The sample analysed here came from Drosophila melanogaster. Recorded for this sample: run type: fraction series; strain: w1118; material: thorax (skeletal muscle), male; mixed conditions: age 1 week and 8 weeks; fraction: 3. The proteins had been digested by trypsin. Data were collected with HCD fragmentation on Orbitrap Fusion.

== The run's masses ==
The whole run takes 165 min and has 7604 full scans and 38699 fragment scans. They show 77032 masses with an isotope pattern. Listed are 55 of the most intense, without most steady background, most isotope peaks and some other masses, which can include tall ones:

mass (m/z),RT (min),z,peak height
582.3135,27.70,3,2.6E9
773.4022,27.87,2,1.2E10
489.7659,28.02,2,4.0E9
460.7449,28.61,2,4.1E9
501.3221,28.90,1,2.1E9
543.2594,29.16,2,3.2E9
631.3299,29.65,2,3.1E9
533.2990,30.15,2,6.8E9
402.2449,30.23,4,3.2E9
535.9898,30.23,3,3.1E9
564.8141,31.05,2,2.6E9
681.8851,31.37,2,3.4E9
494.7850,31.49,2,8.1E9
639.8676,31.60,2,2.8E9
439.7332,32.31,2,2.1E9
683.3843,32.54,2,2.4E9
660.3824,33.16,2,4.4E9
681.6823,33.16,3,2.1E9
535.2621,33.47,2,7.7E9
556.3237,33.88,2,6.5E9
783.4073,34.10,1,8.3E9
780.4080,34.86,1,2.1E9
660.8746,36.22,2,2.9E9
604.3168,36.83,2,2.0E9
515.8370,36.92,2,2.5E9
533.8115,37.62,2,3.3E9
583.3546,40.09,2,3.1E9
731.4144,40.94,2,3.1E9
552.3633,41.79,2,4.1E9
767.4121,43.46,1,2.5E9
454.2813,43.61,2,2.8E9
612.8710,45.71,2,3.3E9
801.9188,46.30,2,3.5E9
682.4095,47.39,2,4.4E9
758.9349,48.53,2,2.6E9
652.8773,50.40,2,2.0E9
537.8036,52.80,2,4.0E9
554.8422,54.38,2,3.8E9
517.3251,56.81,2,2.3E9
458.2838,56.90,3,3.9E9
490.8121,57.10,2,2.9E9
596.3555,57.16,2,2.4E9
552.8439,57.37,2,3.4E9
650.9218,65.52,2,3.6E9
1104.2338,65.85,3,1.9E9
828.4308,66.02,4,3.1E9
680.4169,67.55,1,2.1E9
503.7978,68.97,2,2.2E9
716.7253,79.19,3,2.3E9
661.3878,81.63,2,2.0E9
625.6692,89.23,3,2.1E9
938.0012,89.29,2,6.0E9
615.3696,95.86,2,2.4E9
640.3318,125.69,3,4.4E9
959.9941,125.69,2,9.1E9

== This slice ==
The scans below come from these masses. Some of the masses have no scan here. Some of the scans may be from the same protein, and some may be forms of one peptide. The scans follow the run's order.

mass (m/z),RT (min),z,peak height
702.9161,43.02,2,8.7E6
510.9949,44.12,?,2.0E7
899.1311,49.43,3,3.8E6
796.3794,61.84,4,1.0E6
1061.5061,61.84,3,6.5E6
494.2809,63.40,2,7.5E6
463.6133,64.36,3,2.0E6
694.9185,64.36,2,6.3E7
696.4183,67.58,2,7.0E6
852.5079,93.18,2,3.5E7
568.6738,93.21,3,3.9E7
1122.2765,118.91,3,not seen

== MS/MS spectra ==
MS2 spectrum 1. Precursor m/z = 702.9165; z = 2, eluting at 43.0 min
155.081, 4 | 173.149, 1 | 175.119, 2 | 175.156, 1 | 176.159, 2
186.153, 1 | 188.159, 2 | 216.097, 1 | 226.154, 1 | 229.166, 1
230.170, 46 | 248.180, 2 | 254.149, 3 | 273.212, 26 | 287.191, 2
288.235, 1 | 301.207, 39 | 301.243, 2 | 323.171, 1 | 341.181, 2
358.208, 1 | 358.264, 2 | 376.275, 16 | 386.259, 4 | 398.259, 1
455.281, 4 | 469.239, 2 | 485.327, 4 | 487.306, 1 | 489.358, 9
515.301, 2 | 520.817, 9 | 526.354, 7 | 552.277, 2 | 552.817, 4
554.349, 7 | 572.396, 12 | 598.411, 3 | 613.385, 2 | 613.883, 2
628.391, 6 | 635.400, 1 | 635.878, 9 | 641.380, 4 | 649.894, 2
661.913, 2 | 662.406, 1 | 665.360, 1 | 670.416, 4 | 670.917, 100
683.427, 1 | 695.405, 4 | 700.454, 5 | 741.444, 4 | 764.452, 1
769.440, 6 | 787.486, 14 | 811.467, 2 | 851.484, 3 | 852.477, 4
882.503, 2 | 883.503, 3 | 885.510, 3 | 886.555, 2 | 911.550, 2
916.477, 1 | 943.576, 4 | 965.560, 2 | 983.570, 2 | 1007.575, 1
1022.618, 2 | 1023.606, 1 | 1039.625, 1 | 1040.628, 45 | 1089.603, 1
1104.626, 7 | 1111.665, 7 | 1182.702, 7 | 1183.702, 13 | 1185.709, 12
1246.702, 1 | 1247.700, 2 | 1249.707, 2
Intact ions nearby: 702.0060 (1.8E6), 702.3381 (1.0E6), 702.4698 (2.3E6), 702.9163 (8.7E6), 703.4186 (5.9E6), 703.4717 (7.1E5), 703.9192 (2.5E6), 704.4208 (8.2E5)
Marked peaks:
376.275 → y1 +K(+229.16)
489.358 → y2 +L
764.452 → y4 +QM(+15.99)
851.484 → y5 +S
1007.575 → y7 +GV
1104.626 → y8 +P
552.817 → y8(2+)
301.207 → b1 +(+229.16)-A
398.259 → b2 +P
455.281 → b3 +G
554.349 → b4 +V
641.380 → b5 +S
769.440 → b6 +Q
916.477 → b7 +M(+15.99)
358.264 → y1-H2O
572.396 → y3-CH4SO
700.454 → y4-CH4SO
787.486 → y5-CH4SO
886.555 → y6-CH4SO
943.576 → y7-CH4SO
1040.628 → y8-CH4SO
520.817 → y8-CH4SO(2+)
852.477 → b7-CH4SO
965.560 → b8-CH4SO
273.212 → a1
526.354 → a4
613.385 → a5
741.444 → a6
670.917 → prec-CH4SO(2+)
254.149 → internal PGV
341.181 → internal PGVS
469.239 → internal PGVSQ
230.170 → cleaved tag
Best hit: (+229.16)-APGVSQM(+15.99)LK(+229.16), confident

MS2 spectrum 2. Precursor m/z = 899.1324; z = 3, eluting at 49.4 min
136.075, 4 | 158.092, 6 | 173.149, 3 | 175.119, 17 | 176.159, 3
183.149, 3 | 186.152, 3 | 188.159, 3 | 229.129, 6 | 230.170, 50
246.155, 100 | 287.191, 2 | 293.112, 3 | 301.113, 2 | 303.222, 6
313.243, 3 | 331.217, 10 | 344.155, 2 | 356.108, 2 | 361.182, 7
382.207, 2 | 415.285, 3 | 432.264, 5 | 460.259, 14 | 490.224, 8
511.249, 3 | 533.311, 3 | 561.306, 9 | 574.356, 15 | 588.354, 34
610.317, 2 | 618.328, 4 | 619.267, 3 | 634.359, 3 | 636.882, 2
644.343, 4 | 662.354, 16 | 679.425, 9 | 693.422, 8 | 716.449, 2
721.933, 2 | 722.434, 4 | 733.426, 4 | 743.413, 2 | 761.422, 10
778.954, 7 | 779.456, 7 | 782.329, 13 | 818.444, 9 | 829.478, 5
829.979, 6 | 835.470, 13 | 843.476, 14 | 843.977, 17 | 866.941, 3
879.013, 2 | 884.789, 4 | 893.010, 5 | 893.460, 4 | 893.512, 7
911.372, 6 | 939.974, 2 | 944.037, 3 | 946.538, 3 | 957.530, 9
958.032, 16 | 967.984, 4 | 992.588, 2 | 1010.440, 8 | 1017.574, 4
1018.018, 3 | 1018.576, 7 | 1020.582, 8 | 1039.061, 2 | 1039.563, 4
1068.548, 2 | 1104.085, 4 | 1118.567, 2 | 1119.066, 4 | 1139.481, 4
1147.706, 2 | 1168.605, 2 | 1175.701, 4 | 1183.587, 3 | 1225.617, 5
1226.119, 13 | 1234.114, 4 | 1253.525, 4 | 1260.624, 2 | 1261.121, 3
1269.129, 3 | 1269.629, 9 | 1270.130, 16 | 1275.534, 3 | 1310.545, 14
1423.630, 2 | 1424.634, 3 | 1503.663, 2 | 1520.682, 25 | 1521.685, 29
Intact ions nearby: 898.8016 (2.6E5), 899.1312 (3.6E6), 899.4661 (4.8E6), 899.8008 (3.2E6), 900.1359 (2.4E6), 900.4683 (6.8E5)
Marked peaks:
175.119 → y1 +R
246.155 → y2 +A
361.182 → y3 +D
490.224 → y4 +E
619.267 → y5 +E
782.329 → y6 +Y
911.372 → y7 +E
1010.440 → y8 +V
1139.481 → y9 +E
1253.525 → y10 +N
1310.545 → y11 +G
1423.630 → y12 +I
1520.682 → y13 +P
967.984 → y15(2+) +GK(+229.16)
1118.567 → y18(2+) +TTV
331.217 → b1 +(+229.16)-T
460.259 → b2 +E
561.306 → b3 +T
662.354 → b4 +T
761.422 → b5 +V
818.444 → b6 +G
1175.701 → b7 +K(+229.16)
588.354 → b7(2+)
636.882 → b8(2+) +P
693.422 → b9(2+) +I
721.933 → b10(2+) +G
778.954 → b11(2+) +N
843.476 → b12(2+) +E
893.010 → b13(2+) +V
957.530 → b14(2+) +E
1039.061 → b15(2+) +Y
1225.617 → b18(2+) +EED
158.092 → y1-NH3
229.129 → y2-NH3
344.155 → y3-NH3
1503.663 → y13-NH3
644.343 → b4-H2O
743.413 → b5-H2O
303.222 → a1
432.264 → a2
533.311 → a3
634.359 → a4
733.426 → a5
1147.706 → a7
893.460 → prec-NH3(3+)
293.112 → internal EY
301.113 → internal GNE
382.207 → internal PIGN
415.285 → internal GK(+229.16)
511.249 → internal PIGNE
610.317 → internal PIGNEV
136.075 → imm(Y)
230.170 → cleaved tag
722.434 → b10(2+) iso1
779.456 → b11(2+) iso1
843.977 → b12(2+) iso1
893.512 → b13(2+) iso1
958.032 → b14(2+) iso1
1039.563 → b15(2+) iso1
1119.066 → y18(2+) iso1
1226.119 → b18(2+) iso1
1424.634 → y12 iso1
1521.685 → y13 iso1
Best hit: (+229.16)-TETTVGK(+229.16)PIGNEVEYEEDAR, confident

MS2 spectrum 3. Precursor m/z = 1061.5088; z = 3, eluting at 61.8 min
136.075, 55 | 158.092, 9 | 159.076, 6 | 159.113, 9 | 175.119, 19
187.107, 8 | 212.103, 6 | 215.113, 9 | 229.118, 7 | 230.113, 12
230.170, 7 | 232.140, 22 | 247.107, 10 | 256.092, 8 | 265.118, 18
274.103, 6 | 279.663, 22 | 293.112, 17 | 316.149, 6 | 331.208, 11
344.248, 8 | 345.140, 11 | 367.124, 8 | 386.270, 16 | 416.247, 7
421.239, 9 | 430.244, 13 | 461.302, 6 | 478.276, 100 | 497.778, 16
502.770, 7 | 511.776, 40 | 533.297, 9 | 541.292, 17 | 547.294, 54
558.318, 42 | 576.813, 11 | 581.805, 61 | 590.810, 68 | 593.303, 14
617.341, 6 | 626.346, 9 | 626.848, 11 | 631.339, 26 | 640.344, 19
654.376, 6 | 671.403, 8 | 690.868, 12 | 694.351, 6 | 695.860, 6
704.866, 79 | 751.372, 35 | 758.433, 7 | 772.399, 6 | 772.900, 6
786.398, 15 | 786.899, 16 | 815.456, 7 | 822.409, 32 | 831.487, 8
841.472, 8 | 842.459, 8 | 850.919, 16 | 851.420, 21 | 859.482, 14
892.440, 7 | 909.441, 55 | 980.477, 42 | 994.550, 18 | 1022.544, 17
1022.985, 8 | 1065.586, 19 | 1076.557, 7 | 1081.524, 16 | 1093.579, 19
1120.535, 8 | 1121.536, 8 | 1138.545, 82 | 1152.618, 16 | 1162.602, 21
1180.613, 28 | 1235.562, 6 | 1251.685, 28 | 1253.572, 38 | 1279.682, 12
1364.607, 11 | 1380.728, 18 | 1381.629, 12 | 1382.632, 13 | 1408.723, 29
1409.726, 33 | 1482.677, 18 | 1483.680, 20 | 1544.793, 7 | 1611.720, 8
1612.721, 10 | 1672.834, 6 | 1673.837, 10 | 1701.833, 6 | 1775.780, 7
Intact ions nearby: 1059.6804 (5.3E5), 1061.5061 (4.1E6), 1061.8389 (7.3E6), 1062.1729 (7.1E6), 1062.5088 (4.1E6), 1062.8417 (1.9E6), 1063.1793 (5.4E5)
Marked peaks:
175.119 → y1 +R
232.140 → y2 +G
331.208 → y3 +V
478.276 → y4 +F
593.303 → y5 +D
694.351 → y6 +T
751.372 → y7 +G
822.409 → y8 +A
909.441 → y9 +S
980.477 → y10 +A
1081.524 → y11 +T
1138.545 → y12 +G
1253.572 → y13 +D
1381.629 → y14 +Q
1482.677 → y15 +T
1611.720 → y16 +E
386.270 → b1 +(+229.16)-R
558.318 → b3 +GD
279.663 → b3(2+)
671.403 → b4 +I
758.433 → b5 +S
859.482 → b6 +T
430.244 → b6(2+)
1022.544 → b7 +Y
511.776 → b7(2+)
1093.579 → b8 +A
547.294 → b8(2+)
1180.613 → b9 +S
590.810 → b9(2+)
1279.682 → b10 +V
640.344 → b10(2+)
1408.723 → b11 +E
704.866 → b11(2+)
786.398 → b12(2+) +Y
850.919 → b13(2+) +E
1022.985 → b16(2+) +TQD
158.092 → y1-NH3
215.113 → y2-NH3
1120.535 → y12-H2O
1235.562 → y13-H2O
1364.607 → y14-NH3
541.292 → b3-NH3
654.376 → b4-NH3
841.472 → b6-H2O
842.459 → b6-NH3
421.239 → b6-H2O(2+)
502.770 → b7-H2O(2+)
1076.557 → b8-NH3
1162.602 → b9-H2O
581.805 → b9-H2O(2+)
631.339 → b10-H2O(2+)
695.860 → b11-H2O(2+)
892.440 → b14-H2O(2+)
831.487 → a6
994.550 → a7
1065.586 → a8
1152.618 → a9
1251.685 → a10
1380.728 → a11
159.076 → internal AS
159.113 → internal SV-CO
187.107 → internal SV
212.103 → internal TQ-H2O
229.118 → internal DI
230.113 → internal TQ
247.107 → internal TY-H2O
256.092 → internal DGT-H2O
265.118 → internal TY
274.103 → internal DGT
293.112 → internal EY
316.149 → internal DIS
345.140 → internal TQD
136.075 → imm(Y)
230.170 → cleaved tag
786.899 → b12(2+) iso1
851.420 → b13(2+) iso1
1121.536 → y12-H2O iso1
1382.632 → y14 iso1
1409.726 → b11 iso1
1483.680 → y15 iso1
1612.721 → y16 iso1
Best hit: (+229.16)-RGDISTYASVEYETQDGTASAGTDFVGR, confident

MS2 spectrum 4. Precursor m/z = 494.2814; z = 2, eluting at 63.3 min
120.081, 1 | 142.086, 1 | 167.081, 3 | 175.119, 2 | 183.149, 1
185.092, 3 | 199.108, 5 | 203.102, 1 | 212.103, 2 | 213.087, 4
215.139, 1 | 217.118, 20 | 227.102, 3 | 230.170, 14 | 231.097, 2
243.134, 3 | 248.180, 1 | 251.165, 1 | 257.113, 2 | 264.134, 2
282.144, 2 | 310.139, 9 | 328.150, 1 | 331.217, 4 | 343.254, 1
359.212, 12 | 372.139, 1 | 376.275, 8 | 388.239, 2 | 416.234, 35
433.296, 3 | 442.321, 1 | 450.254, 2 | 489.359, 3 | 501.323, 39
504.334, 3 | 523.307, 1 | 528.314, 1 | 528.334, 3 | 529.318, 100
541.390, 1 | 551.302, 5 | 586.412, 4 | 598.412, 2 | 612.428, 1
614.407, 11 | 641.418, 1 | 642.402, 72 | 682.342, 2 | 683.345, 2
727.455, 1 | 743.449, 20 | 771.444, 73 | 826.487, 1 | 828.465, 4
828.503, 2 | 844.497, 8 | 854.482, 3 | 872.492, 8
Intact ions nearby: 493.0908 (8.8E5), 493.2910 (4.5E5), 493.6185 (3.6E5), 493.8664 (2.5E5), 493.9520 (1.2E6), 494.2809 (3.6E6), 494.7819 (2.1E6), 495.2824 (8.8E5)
Marked peaks:
217.118 → y2 +TP
359.212 → b1 +(+229.16)-E
416.234 → b2 +G
529.318 → b3 +I
642.402 → b4 +L
771.444 → b5 +E
872.492 → b6 +T
199.108 → y2-H2O
328.150 → y3-H2O
854.482 → b6-H2O
331.217 → a1
388.239 → a2
501.323 → a3
614.407 → a4
743.449 → a5
844.497 → a6
203.102 → internal ET-CO
213.087 → internal ET-H2O
215.139 → internal LE-CO
231.097 → internal ET
243.134 → internal LE
230.170 → cleaved tag
Best hit: (+229.16)-EGILETP, likely

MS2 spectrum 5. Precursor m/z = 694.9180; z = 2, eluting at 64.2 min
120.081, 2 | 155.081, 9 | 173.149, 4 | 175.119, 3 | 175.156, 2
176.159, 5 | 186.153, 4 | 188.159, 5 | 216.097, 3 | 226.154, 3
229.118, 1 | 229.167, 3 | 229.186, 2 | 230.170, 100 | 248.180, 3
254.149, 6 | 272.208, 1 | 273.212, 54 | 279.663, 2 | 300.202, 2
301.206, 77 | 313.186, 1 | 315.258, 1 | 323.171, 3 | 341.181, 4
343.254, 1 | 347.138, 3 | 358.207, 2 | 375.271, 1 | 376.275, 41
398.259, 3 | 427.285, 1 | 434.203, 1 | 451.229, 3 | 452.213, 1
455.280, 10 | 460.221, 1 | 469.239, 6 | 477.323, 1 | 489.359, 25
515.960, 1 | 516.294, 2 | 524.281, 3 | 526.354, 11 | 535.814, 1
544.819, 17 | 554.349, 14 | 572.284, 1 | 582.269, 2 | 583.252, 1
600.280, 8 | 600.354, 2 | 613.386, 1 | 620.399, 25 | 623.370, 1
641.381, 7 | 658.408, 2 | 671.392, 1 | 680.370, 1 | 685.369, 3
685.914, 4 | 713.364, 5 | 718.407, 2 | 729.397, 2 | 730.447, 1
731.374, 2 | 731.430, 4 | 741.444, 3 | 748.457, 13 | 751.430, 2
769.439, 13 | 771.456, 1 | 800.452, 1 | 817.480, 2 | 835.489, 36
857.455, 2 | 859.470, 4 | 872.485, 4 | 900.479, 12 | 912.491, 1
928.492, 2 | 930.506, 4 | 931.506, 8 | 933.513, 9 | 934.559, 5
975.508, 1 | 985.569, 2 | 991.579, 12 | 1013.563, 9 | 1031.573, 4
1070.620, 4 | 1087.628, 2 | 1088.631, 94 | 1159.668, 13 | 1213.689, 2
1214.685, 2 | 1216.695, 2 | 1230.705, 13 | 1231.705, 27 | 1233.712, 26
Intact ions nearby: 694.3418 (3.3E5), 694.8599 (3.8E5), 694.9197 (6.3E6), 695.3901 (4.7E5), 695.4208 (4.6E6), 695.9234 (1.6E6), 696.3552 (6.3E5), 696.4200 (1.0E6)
Against scan 1, the neutral mass is about 16.00 Da lighter. Recurring here: that scan's b1, b2, b3, b4, b5, b6, y1 and y2. Shifted by that mass: that scan's b7 to 900.479, y4 to 748.457, y5 to 835.489, y7 to 991.579, y8 to 1088.631.
Marked peaks:
376.275 → y1 +K(+229.16)
489.359 → y2 +L
620.399 → y3 +M
748.457 → y4 +Q
835.489 → y5 +S
934.559 → y6 +V
991.579 → y7 +G
1088.631 → y8 +P
544.819 → y8(2+)
301.206 → b1 +(+229.16)-A
398.259 → b2 +P
455.280 → b3 +G
554.349 → b4 +V
641.381 → b5 +S
769.439 → b6 +Q
900.479 → b7 +M
1013.563 → b8 +L
730.447 → y4-H2O
731.430 → y4-NH3
817.480 → y5-H2O
1070.620 → y8-H2O
535.814 → y8-H2O(2+)
623.370 → b5-H2O
751.430 → b6-H2O
273.212 → a1
427.285 → a3
526.354 → a4
613.386 → a5
741.444 → a6
872.485 → a7
985.569 → a8
685.914 → prec-H2O(2+)
155.081 → internal PG
216.097 → internal SQ
254.149 → internal PGV
341.181 → internal PGVS
347.138 → internal SQM
460.221 → internal SQML
469.239 → internal PGVSQ
600.280 → internal PGVSQM
230.170 → cleaved tag
Best hit: (+229.16)-APGVSQMLK(+229.16), confident

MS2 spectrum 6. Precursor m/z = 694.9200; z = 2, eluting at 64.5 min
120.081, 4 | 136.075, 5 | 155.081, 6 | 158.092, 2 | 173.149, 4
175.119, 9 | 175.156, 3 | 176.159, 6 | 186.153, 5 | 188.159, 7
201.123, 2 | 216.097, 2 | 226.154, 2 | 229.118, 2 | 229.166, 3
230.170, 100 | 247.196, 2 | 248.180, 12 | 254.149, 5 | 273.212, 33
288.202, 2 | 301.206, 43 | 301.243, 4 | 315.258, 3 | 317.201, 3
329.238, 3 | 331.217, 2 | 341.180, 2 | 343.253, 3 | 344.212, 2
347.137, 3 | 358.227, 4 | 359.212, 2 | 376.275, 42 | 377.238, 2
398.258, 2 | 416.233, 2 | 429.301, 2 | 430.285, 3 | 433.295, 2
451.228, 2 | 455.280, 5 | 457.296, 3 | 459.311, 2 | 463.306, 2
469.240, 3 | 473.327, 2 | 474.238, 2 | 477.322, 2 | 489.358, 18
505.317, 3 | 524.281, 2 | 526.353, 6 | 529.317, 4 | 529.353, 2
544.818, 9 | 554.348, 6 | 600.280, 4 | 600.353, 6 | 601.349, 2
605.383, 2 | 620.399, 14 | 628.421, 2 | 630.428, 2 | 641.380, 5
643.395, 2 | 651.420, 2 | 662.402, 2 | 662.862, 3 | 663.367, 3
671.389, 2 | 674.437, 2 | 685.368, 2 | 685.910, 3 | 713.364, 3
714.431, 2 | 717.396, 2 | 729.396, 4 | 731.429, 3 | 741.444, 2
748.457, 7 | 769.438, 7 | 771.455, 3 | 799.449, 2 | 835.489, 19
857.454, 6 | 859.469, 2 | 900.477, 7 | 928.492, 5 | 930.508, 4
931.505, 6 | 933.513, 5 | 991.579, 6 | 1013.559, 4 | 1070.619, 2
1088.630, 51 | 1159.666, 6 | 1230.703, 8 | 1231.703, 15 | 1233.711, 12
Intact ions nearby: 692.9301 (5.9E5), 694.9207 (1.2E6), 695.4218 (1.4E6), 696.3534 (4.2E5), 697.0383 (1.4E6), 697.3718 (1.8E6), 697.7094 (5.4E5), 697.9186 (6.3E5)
Same precursor as scan 5 and at about the same time. The peaks in common include that scan's y1, y2, y3, y4, y5, y7, y8 and y8(2+).
Marked peaks:
376.275 → y1 +K(+229.16)
489.358 → y2 +L
620.399 → y3 +M
748.457 → y4 +Q
835.489 → y5 +S
991.579 → y7 +GV
1088.630 → y8 +P
544.818 → y8(2+)
301.206 → b1 +(+229.16)-A
398.258 → b2 +P
455.280 → b3 +G
554.348 → b4 +V
641.380 → b5 +S
769.438 → b6 +Q
900.477 → b7 +M
1013.559 → b8 +L
731.429 → y4-NH3
1070.619 → y8-H2O
273.212 → a1
526.353 → a4
741.444 → a6
685.910 → prec-H2O(2+)
155.081 → internal PG
216.097 → internal SQ
254.149 → internal PGV
341.180 → internal PGVS
347.137 → internal SQM
469.240 → internal PGVSQ
600.280 → internal PGVSQM
230.170 → cleaved tag
Best hit: (+229.16)-APGVSQMLK(+229.16), confident

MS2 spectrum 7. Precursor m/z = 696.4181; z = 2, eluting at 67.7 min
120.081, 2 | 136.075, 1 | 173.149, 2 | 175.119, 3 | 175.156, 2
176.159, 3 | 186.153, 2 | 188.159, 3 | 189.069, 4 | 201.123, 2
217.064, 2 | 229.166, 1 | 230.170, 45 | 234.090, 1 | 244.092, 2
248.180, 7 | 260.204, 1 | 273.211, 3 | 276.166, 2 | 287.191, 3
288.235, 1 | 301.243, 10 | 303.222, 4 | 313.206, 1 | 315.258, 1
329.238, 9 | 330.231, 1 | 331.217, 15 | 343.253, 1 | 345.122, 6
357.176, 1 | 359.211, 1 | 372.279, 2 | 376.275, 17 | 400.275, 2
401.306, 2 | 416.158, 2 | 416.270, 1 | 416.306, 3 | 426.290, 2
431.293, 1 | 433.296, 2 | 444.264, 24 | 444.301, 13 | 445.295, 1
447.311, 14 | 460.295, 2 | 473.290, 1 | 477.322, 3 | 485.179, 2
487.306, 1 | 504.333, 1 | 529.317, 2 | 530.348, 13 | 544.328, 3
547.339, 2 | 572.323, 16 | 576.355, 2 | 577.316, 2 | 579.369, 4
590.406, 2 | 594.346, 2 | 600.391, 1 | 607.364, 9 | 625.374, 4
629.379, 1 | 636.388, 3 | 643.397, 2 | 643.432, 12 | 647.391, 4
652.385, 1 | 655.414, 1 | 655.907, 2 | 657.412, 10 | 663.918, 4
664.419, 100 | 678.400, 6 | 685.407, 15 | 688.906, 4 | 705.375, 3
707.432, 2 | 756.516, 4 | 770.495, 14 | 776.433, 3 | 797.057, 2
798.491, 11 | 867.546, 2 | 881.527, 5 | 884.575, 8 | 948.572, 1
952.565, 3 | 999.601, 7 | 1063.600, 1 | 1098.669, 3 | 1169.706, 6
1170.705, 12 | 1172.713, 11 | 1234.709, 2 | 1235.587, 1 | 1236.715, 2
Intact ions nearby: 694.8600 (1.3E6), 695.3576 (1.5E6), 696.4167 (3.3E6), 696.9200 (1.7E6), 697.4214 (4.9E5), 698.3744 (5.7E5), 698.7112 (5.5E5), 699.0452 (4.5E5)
Marked peaks:
376.275 → y1 +K(+229.16)
447.311 → y2 +A
594.346 → y3 +M(+15.99)
707.432 → y4 +I
948.572 → y6 +QI
1063.600 → y7 +D
329.238 → b1 +(+229.16)-V
444.264 → b2 +D
572.323 → b3 +Q
685.407 → b4 +I
798.491 → b5 +I
530.348 → y3-CH4SO
577.316 → y3-NH3
643.432 → y4-CH4SO
756.516 → y5-CH4SO
884.575 → y6-CH4SO
999.601 → y7-CH4SO
881.527 → b6-CH4SO
952.565 → b7-CH4SO
301.243 → a1
416.270 → a2
544.328 → a3
657.412 → a4
770.495 → a5
664.419 → prec-CH4SO(2+)
357.176 → internal DQI
230.170 → cleaved tag
Best hit: (+229.16)-VDQIIM(+15.99)AK(+229.16), confident

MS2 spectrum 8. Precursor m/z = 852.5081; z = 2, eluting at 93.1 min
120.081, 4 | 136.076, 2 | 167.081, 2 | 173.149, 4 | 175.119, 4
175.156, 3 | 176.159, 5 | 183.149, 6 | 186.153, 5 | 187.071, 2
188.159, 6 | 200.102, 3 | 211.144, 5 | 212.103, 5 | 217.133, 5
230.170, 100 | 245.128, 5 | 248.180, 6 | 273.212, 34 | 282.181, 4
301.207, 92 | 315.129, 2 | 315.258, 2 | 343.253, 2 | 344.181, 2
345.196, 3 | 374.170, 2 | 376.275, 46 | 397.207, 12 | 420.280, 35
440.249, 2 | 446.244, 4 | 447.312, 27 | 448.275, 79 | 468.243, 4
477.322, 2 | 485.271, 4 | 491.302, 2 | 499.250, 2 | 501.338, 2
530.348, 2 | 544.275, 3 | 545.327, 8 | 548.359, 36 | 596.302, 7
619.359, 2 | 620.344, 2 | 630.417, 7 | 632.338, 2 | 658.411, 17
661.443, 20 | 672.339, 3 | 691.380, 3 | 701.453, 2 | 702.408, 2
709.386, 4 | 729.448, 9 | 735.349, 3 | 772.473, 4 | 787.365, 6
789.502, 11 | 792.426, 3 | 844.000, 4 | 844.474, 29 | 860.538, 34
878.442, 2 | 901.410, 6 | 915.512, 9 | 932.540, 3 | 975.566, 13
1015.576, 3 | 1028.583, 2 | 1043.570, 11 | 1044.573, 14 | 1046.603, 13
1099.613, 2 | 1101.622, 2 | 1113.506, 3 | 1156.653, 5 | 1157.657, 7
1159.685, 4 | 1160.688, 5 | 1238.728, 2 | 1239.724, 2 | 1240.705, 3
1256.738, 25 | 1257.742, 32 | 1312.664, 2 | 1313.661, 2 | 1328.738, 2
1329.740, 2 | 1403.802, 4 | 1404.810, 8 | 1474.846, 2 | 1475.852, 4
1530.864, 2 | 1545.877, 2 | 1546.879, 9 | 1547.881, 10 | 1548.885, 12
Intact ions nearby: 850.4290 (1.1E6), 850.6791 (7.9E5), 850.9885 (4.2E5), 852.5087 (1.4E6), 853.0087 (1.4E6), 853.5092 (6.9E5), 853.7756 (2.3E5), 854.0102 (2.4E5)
Marked peaks:
376.275 → y1 +K(+229.16)
447.312 → y2 +A
548.359 → y3 +T
661.443 → y4 +L
789.502 → y5 +Q
860.538 → y6 +A
975.566 → y7 +D
1046.603 → y8 +A
1159.685 → y9 +L
1256.738 → y10 +P
1403.802 → y11 +F
702.408 → y11(2+)
301.207 → b1 +(+229.16)-A
448.275 → b2 +F
545.327 → b3 +P
658.411 → b4 +L
729.448 → b5 +A
844.474 → b6 +D
915.512 → b7 +A
1043.570 → b8 +Q
1156.653 → b9 +L
1328.738 → b11 +TA
530.348 → y3-H2O
772.473 → y5-NH3
1028.583 → y8-H2O
1238.728 → y10-H2O
273.212 → a1
420.280 → a2
630.417 → a4
701.453 → a5
1015.576 → a8
844.000 → prec-NH3(2+)
183.149 → internal PL-CO
187.071 → internal AD
200.102 → internal AQ
211.144 → internal PL
217.133 → internal FP-CO
245.128 → internal FP
282.181 → internal PLA
315.129 → internal DAQ
397.207 → internal PLAD
468.243 → internal PLADA
596.302 → internal PLADAQ
120.081 → imm(F)
230.170 → cleaved tag
1044.573 → b8 iso1
1157.657 → b9 iso1
1160.688 → y9 iso1
1239.724 → y10-H2O iso1
1257.742 → y10 iso1
1329.740 → b11 iso1
Best hit: (+229.16)-AFPLADAQLTAK(+229.16), confident

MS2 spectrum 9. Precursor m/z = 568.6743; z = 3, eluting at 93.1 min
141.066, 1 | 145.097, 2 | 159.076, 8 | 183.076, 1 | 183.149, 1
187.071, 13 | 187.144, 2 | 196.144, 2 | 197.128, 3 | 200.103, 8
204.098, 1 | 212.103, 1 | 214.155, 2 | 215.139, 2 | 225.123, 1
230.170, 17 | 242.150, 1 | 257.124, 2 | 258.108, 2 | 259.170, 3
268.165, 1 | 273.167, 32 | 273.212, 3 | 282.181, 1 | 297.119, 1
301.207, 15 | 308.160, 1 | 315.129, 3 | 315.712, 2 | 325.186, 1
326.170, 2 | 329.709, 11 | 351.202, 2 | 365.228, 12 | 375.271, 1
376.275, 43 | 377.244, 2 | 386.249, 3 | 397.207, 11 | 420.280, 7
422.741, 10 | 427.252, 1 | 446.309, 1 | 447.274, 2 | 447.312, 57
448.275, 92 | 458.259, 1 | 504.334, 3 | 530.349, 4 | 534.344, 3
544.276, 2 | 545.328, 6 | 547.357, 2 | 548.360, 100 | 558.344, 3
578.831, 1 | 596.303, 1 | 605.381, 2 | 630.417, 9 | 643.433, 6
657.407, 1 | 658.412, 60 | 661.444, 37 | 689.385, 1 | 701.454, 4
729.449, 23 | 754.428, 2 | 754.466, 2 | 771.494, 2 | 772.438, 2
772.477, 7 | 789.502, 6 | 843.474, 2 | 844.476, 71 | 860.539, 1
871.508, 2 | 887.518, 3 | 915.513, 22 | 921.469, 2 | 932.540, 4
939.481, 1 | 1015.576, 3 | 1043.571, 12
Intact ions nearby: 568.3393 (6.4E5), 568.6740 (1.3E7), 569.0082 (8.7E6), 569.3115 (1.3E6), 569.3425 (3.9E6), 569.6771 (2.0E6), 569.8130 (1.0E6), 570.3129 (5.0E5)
The same neutral mass as scan 8, in a different charge state and at about the same time. Shared peaks include scan 8's b7, b8, y1, y2, y3, y4, y5 and y6.
Marked peaks:
376.275 → y1 +K(+229.16)
447.312 → y2 +A
548.360 → y3 +T
661.444 → y4 +L
789.502 → y5 +Q
860.539 → y6 +A
301.207 → b1 +(+229.16)-A
448.275 → b2 +F
545.328 → b3 +P
658.412 → b4 +L
729.449 → b5 +A
844.476 → b6 +D
915.513 → b7 +A
1043.571 → b8 +Q
530.349 → y3-H2O
643.433 → y4-H2O
771.494 → y5-H2O
772.477 → y5-NH3
386.249 → y5-H2O(2+)
273.212 → a1
420.280 → a2
630.417 → a4
701.454 → a5
887.518 → a7
1015.576 → a8
159.076 → internal AD-CO
187.071 → internal AD
187.144 → internal LT-CO
197.128 → internal LT-H2O
200.103 → internal AQ
214.155 → internal QL-CO
215.139 → internal LT
242.150 → internal QL
258.108 → internal ADA
282.181 → internal PLA
315.129 → internal DAQ
397.207 → internal PLAD
596.303 → internal PLADAQ
230.170 → cleaved tag
Best hit: (+229.16)-AFPLADAQLTAK(+229.16), confident

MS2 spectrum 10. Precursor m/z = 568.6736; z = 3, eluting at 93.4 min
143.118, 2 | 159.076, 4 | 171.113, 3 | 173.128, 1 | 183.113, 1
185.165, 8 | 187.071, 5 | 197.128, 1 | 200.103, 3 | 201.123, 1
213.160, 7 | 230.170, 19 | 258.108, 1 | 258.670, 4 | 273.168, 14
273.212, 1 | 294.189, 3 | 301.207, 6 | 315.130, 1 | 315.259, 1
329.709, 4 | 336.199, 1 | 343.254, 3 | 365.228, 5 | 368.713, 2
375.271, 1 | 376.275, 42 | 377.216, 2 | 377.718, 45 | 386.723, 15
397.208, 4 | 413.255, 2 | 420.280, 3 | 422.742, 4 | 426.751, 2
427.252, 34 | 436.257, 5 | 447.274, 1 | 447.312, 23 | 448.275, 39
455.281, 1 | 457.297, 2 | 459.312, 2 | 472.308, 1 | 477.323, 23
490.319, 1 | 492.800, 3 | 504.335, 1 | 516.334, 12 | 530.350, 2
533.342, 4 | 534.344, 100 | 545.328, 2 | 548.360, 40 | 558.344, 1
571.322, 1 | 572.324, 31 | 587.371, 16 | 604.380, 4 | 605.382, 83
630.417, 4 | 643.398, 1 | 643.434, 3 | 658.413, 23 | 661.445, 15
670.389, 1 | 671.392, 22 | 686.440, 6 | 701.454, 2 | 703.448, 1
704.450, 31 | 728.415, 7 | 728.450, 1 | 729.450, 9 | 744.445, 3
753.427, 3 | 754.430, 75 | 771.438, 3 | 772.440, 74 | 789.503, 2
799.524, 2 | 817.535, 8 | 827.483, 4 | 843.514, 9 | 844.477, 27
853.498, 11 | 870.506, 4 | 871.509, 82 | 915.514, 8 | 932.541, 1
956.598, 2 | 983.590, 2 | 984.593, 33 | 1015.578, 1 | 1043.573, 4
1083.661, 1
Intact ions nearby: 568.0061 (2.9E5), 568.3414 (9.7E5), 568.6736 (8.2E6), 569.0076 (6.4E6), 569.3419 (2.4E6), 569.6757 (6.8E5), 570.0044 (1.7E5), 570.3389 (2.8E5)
The same precursor as scan 9 and at about the same time. The peaks in common include that scan's b6, b7, b8, y1, y2, y3, y4 and y5.
Marked peaks:
376.275 → y1 +K(+229.16)
447.312 → y2 +A
548.360 → y3 +T
661.445 → y4 +L
789.503 → y5 +Q
301.207 → b1 +(+229.16)-A
448.275 → b2 +F
545.328 → b3 +P
658.413 → b4 +L
729.450 → b5 +A
844.477 → b6 +D
915.514 → b7 +A
1043.573 → b8 +Q
530.350 → y3-H2O
643.434 → y4-H2O
843.514 → y6-NH3
273.212 → a1
420.280 → a2
630.417 → a4
701.454 → a5
1015.578 → a8
258.108 → internal ADA
315.130 → internal DAQ
397.208 → internal PLAD
230.170 → cleaved tag
Best hit: (+229.16)-AFPLADAQLTAK(+229.16), confident

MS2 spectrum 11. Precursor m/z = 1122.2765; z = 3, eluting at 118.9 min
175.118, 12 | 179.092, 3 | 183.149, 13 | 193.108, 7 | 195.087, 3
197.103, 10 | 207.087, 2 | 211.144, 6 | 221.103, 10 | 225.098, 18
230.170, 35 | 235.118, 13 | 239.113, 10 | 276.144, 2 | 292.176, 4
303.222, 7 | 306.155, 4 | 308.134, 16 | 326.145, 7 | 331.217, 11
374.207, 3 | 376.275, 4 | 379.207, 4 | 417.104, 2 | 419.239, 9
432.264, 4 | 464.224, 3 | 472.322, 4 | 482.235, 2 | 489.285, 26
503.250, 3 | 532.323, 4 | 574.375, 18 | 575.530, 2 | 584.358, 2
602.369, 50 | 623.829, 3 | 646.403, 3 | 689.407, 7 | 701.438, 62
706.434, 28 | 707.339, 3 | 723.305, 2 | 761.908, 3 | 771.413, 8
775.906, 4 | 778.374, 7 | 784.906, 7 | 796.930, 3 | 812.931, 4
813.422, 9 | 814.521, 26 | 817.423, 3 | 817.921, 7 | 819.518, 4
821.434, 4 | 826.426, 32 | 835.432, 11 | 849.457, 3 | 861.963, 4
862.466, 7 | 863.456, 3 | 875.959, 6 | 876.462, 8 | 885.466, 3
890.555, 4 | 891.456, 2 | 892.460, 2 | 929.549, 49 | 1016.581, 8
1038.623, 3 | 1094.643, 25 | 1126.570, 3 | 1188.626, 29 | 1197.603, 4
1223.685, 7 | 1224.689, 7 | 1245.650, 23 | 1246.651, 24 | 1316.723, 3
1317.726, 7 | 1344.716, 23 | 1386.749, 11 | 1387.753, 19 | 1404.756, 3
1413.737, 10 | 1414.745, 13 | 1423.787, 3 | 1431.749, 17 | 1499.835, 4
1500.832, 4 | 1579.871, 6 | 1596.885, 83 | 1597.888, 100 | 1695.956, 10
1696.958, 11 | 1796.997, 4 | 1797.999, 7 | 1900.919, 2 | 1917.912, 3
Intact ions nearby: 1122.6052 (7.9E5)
Marked peaks:
175.118 → y1 +R
472.322 → y4 +AIL
706.434 → y6 +PH
819.518 → y7 +L
890.555 → y8 +A
1094.643 → y10 +GF
1223.685 → y11 +E
1386.749 → y12 +Y
1499.835 → y13 +I
1596.885 → y14 +P
1695.956 → y15 +V
1796.997 → y16 +T
331.217 → b1 +(+229.16)-T
432.264 → b2 +T
489.285 → b3 +G
602.369 → b4 +I
701.438 → b5 +V
814.521 → b6 +L
929.549 → b7 +D
1016.581 → b8 +S
1188.626 → b10 +GD
1245.650 → b11 +G
1344.716 → b12 +V
1431.749 → b13 +S
784.906 → b14(2+) +H
835.432 → b15(2+) +T
689.407 → y6-NH3
1579.871 → y14-NH3
584.358 → b4-H2O
1413.737 → b13-H2O
775.906 → b14-H2O(2+)
826.426 → b15-H2O(2+)
875.959 → b16-H2O(2+)
303.222 → a1
574.375 → a4
1316.723 → a12
183.149 → internal PI-CO
197.103 → internal SH-CO
207.087 → internal SH-H2O
211.144 → internal PI
221.103 → internal HT-H2O
225.098 → internal SH
235.118 → internal PH
239.113 → internal HT
306.155 → internal PHA
308.134 → internal SHT-H2O
326.145 → internal SHT
374.207 → internal PIY
419.239 → internal ALPH
503.250 → internal PIYE
532.323 → internal PHAIL
707.339 → internal PIYEGF
230.170 → cleaved tag
876.462 → b16-H2O(2+) iso1
1224.689 → y11 iso1
1246.651 → b11 iso1
1387.753 → y12 iso1
1414.745 → b13-H2O iso1
1500.832 → y13 iso1
1597.888 → y14 iso1
1696.958 → y15 iso1
1797.999 → y16 iso1
Best hit: (+229.16)-TTGIVLDSGDGVSHTVPIYEGFALPHAILR, confident

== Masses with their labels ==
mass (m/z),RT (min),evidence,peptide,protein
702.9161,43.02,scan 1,(+229.16)-APGVSQM(+15.99)LK(+229.16),CCT8
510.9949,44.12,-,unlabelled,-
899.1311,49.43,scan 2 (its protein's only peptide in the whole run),(+229.16)-TETTVGK(+229.16)PIGNEVEYEEDAR,"Uncharacterized protein, isoform D (A0A0B4KF34) (rests on one peptide)"
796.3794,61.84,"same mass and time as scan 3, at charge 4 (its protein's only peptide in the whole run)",(+229.16)-RGDISTYASVEYETQDGTASAGTDFVGR,Calx (rests on one peptide)
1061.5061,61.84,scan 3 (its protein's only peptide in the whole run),(+229.16)-RGDISTYASVEYETQDGTASAGTDFVGR,Calx (rests on one peptide)
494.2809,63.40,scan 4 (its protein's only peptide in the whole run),(+229.16)-EGILETP (uncertain),"RE21427p (C7LAD5), if the peptide is right (rests on one peptide)"
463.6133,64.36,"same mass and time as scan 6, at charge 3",(+229.16)-APGVSQMLK(+229.16),CCT8
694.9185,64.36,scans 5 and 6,(+229.16)-APGVSQMLK(+229.16),CCT8
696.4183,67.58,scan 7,(+229.16)-VDQIIM(+15.99)AK(+229.16),CCT8
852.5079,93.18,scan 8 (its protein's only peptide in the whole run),(+229.16)-AFPLADAQLTAK(+229.16),hoip (rests on one peptide)
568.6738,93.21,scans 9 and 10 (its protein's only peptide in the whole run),(+229.16)-AFPLADAQLTAK(+229.16),hoip (rests on one peptide)
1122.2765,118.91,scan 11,(+229.16)-TTGIVLDSGDGVSHTVPIYEGFALPHAILR,Act88F

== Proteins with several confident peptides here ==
- Scans 1, 5, 6 and 7: 2 peptides of T-complex protein 1 subunit theta (CCT8, Q7K3J0). These scans cover residues 8-16 and 522-529 of its 546 residues.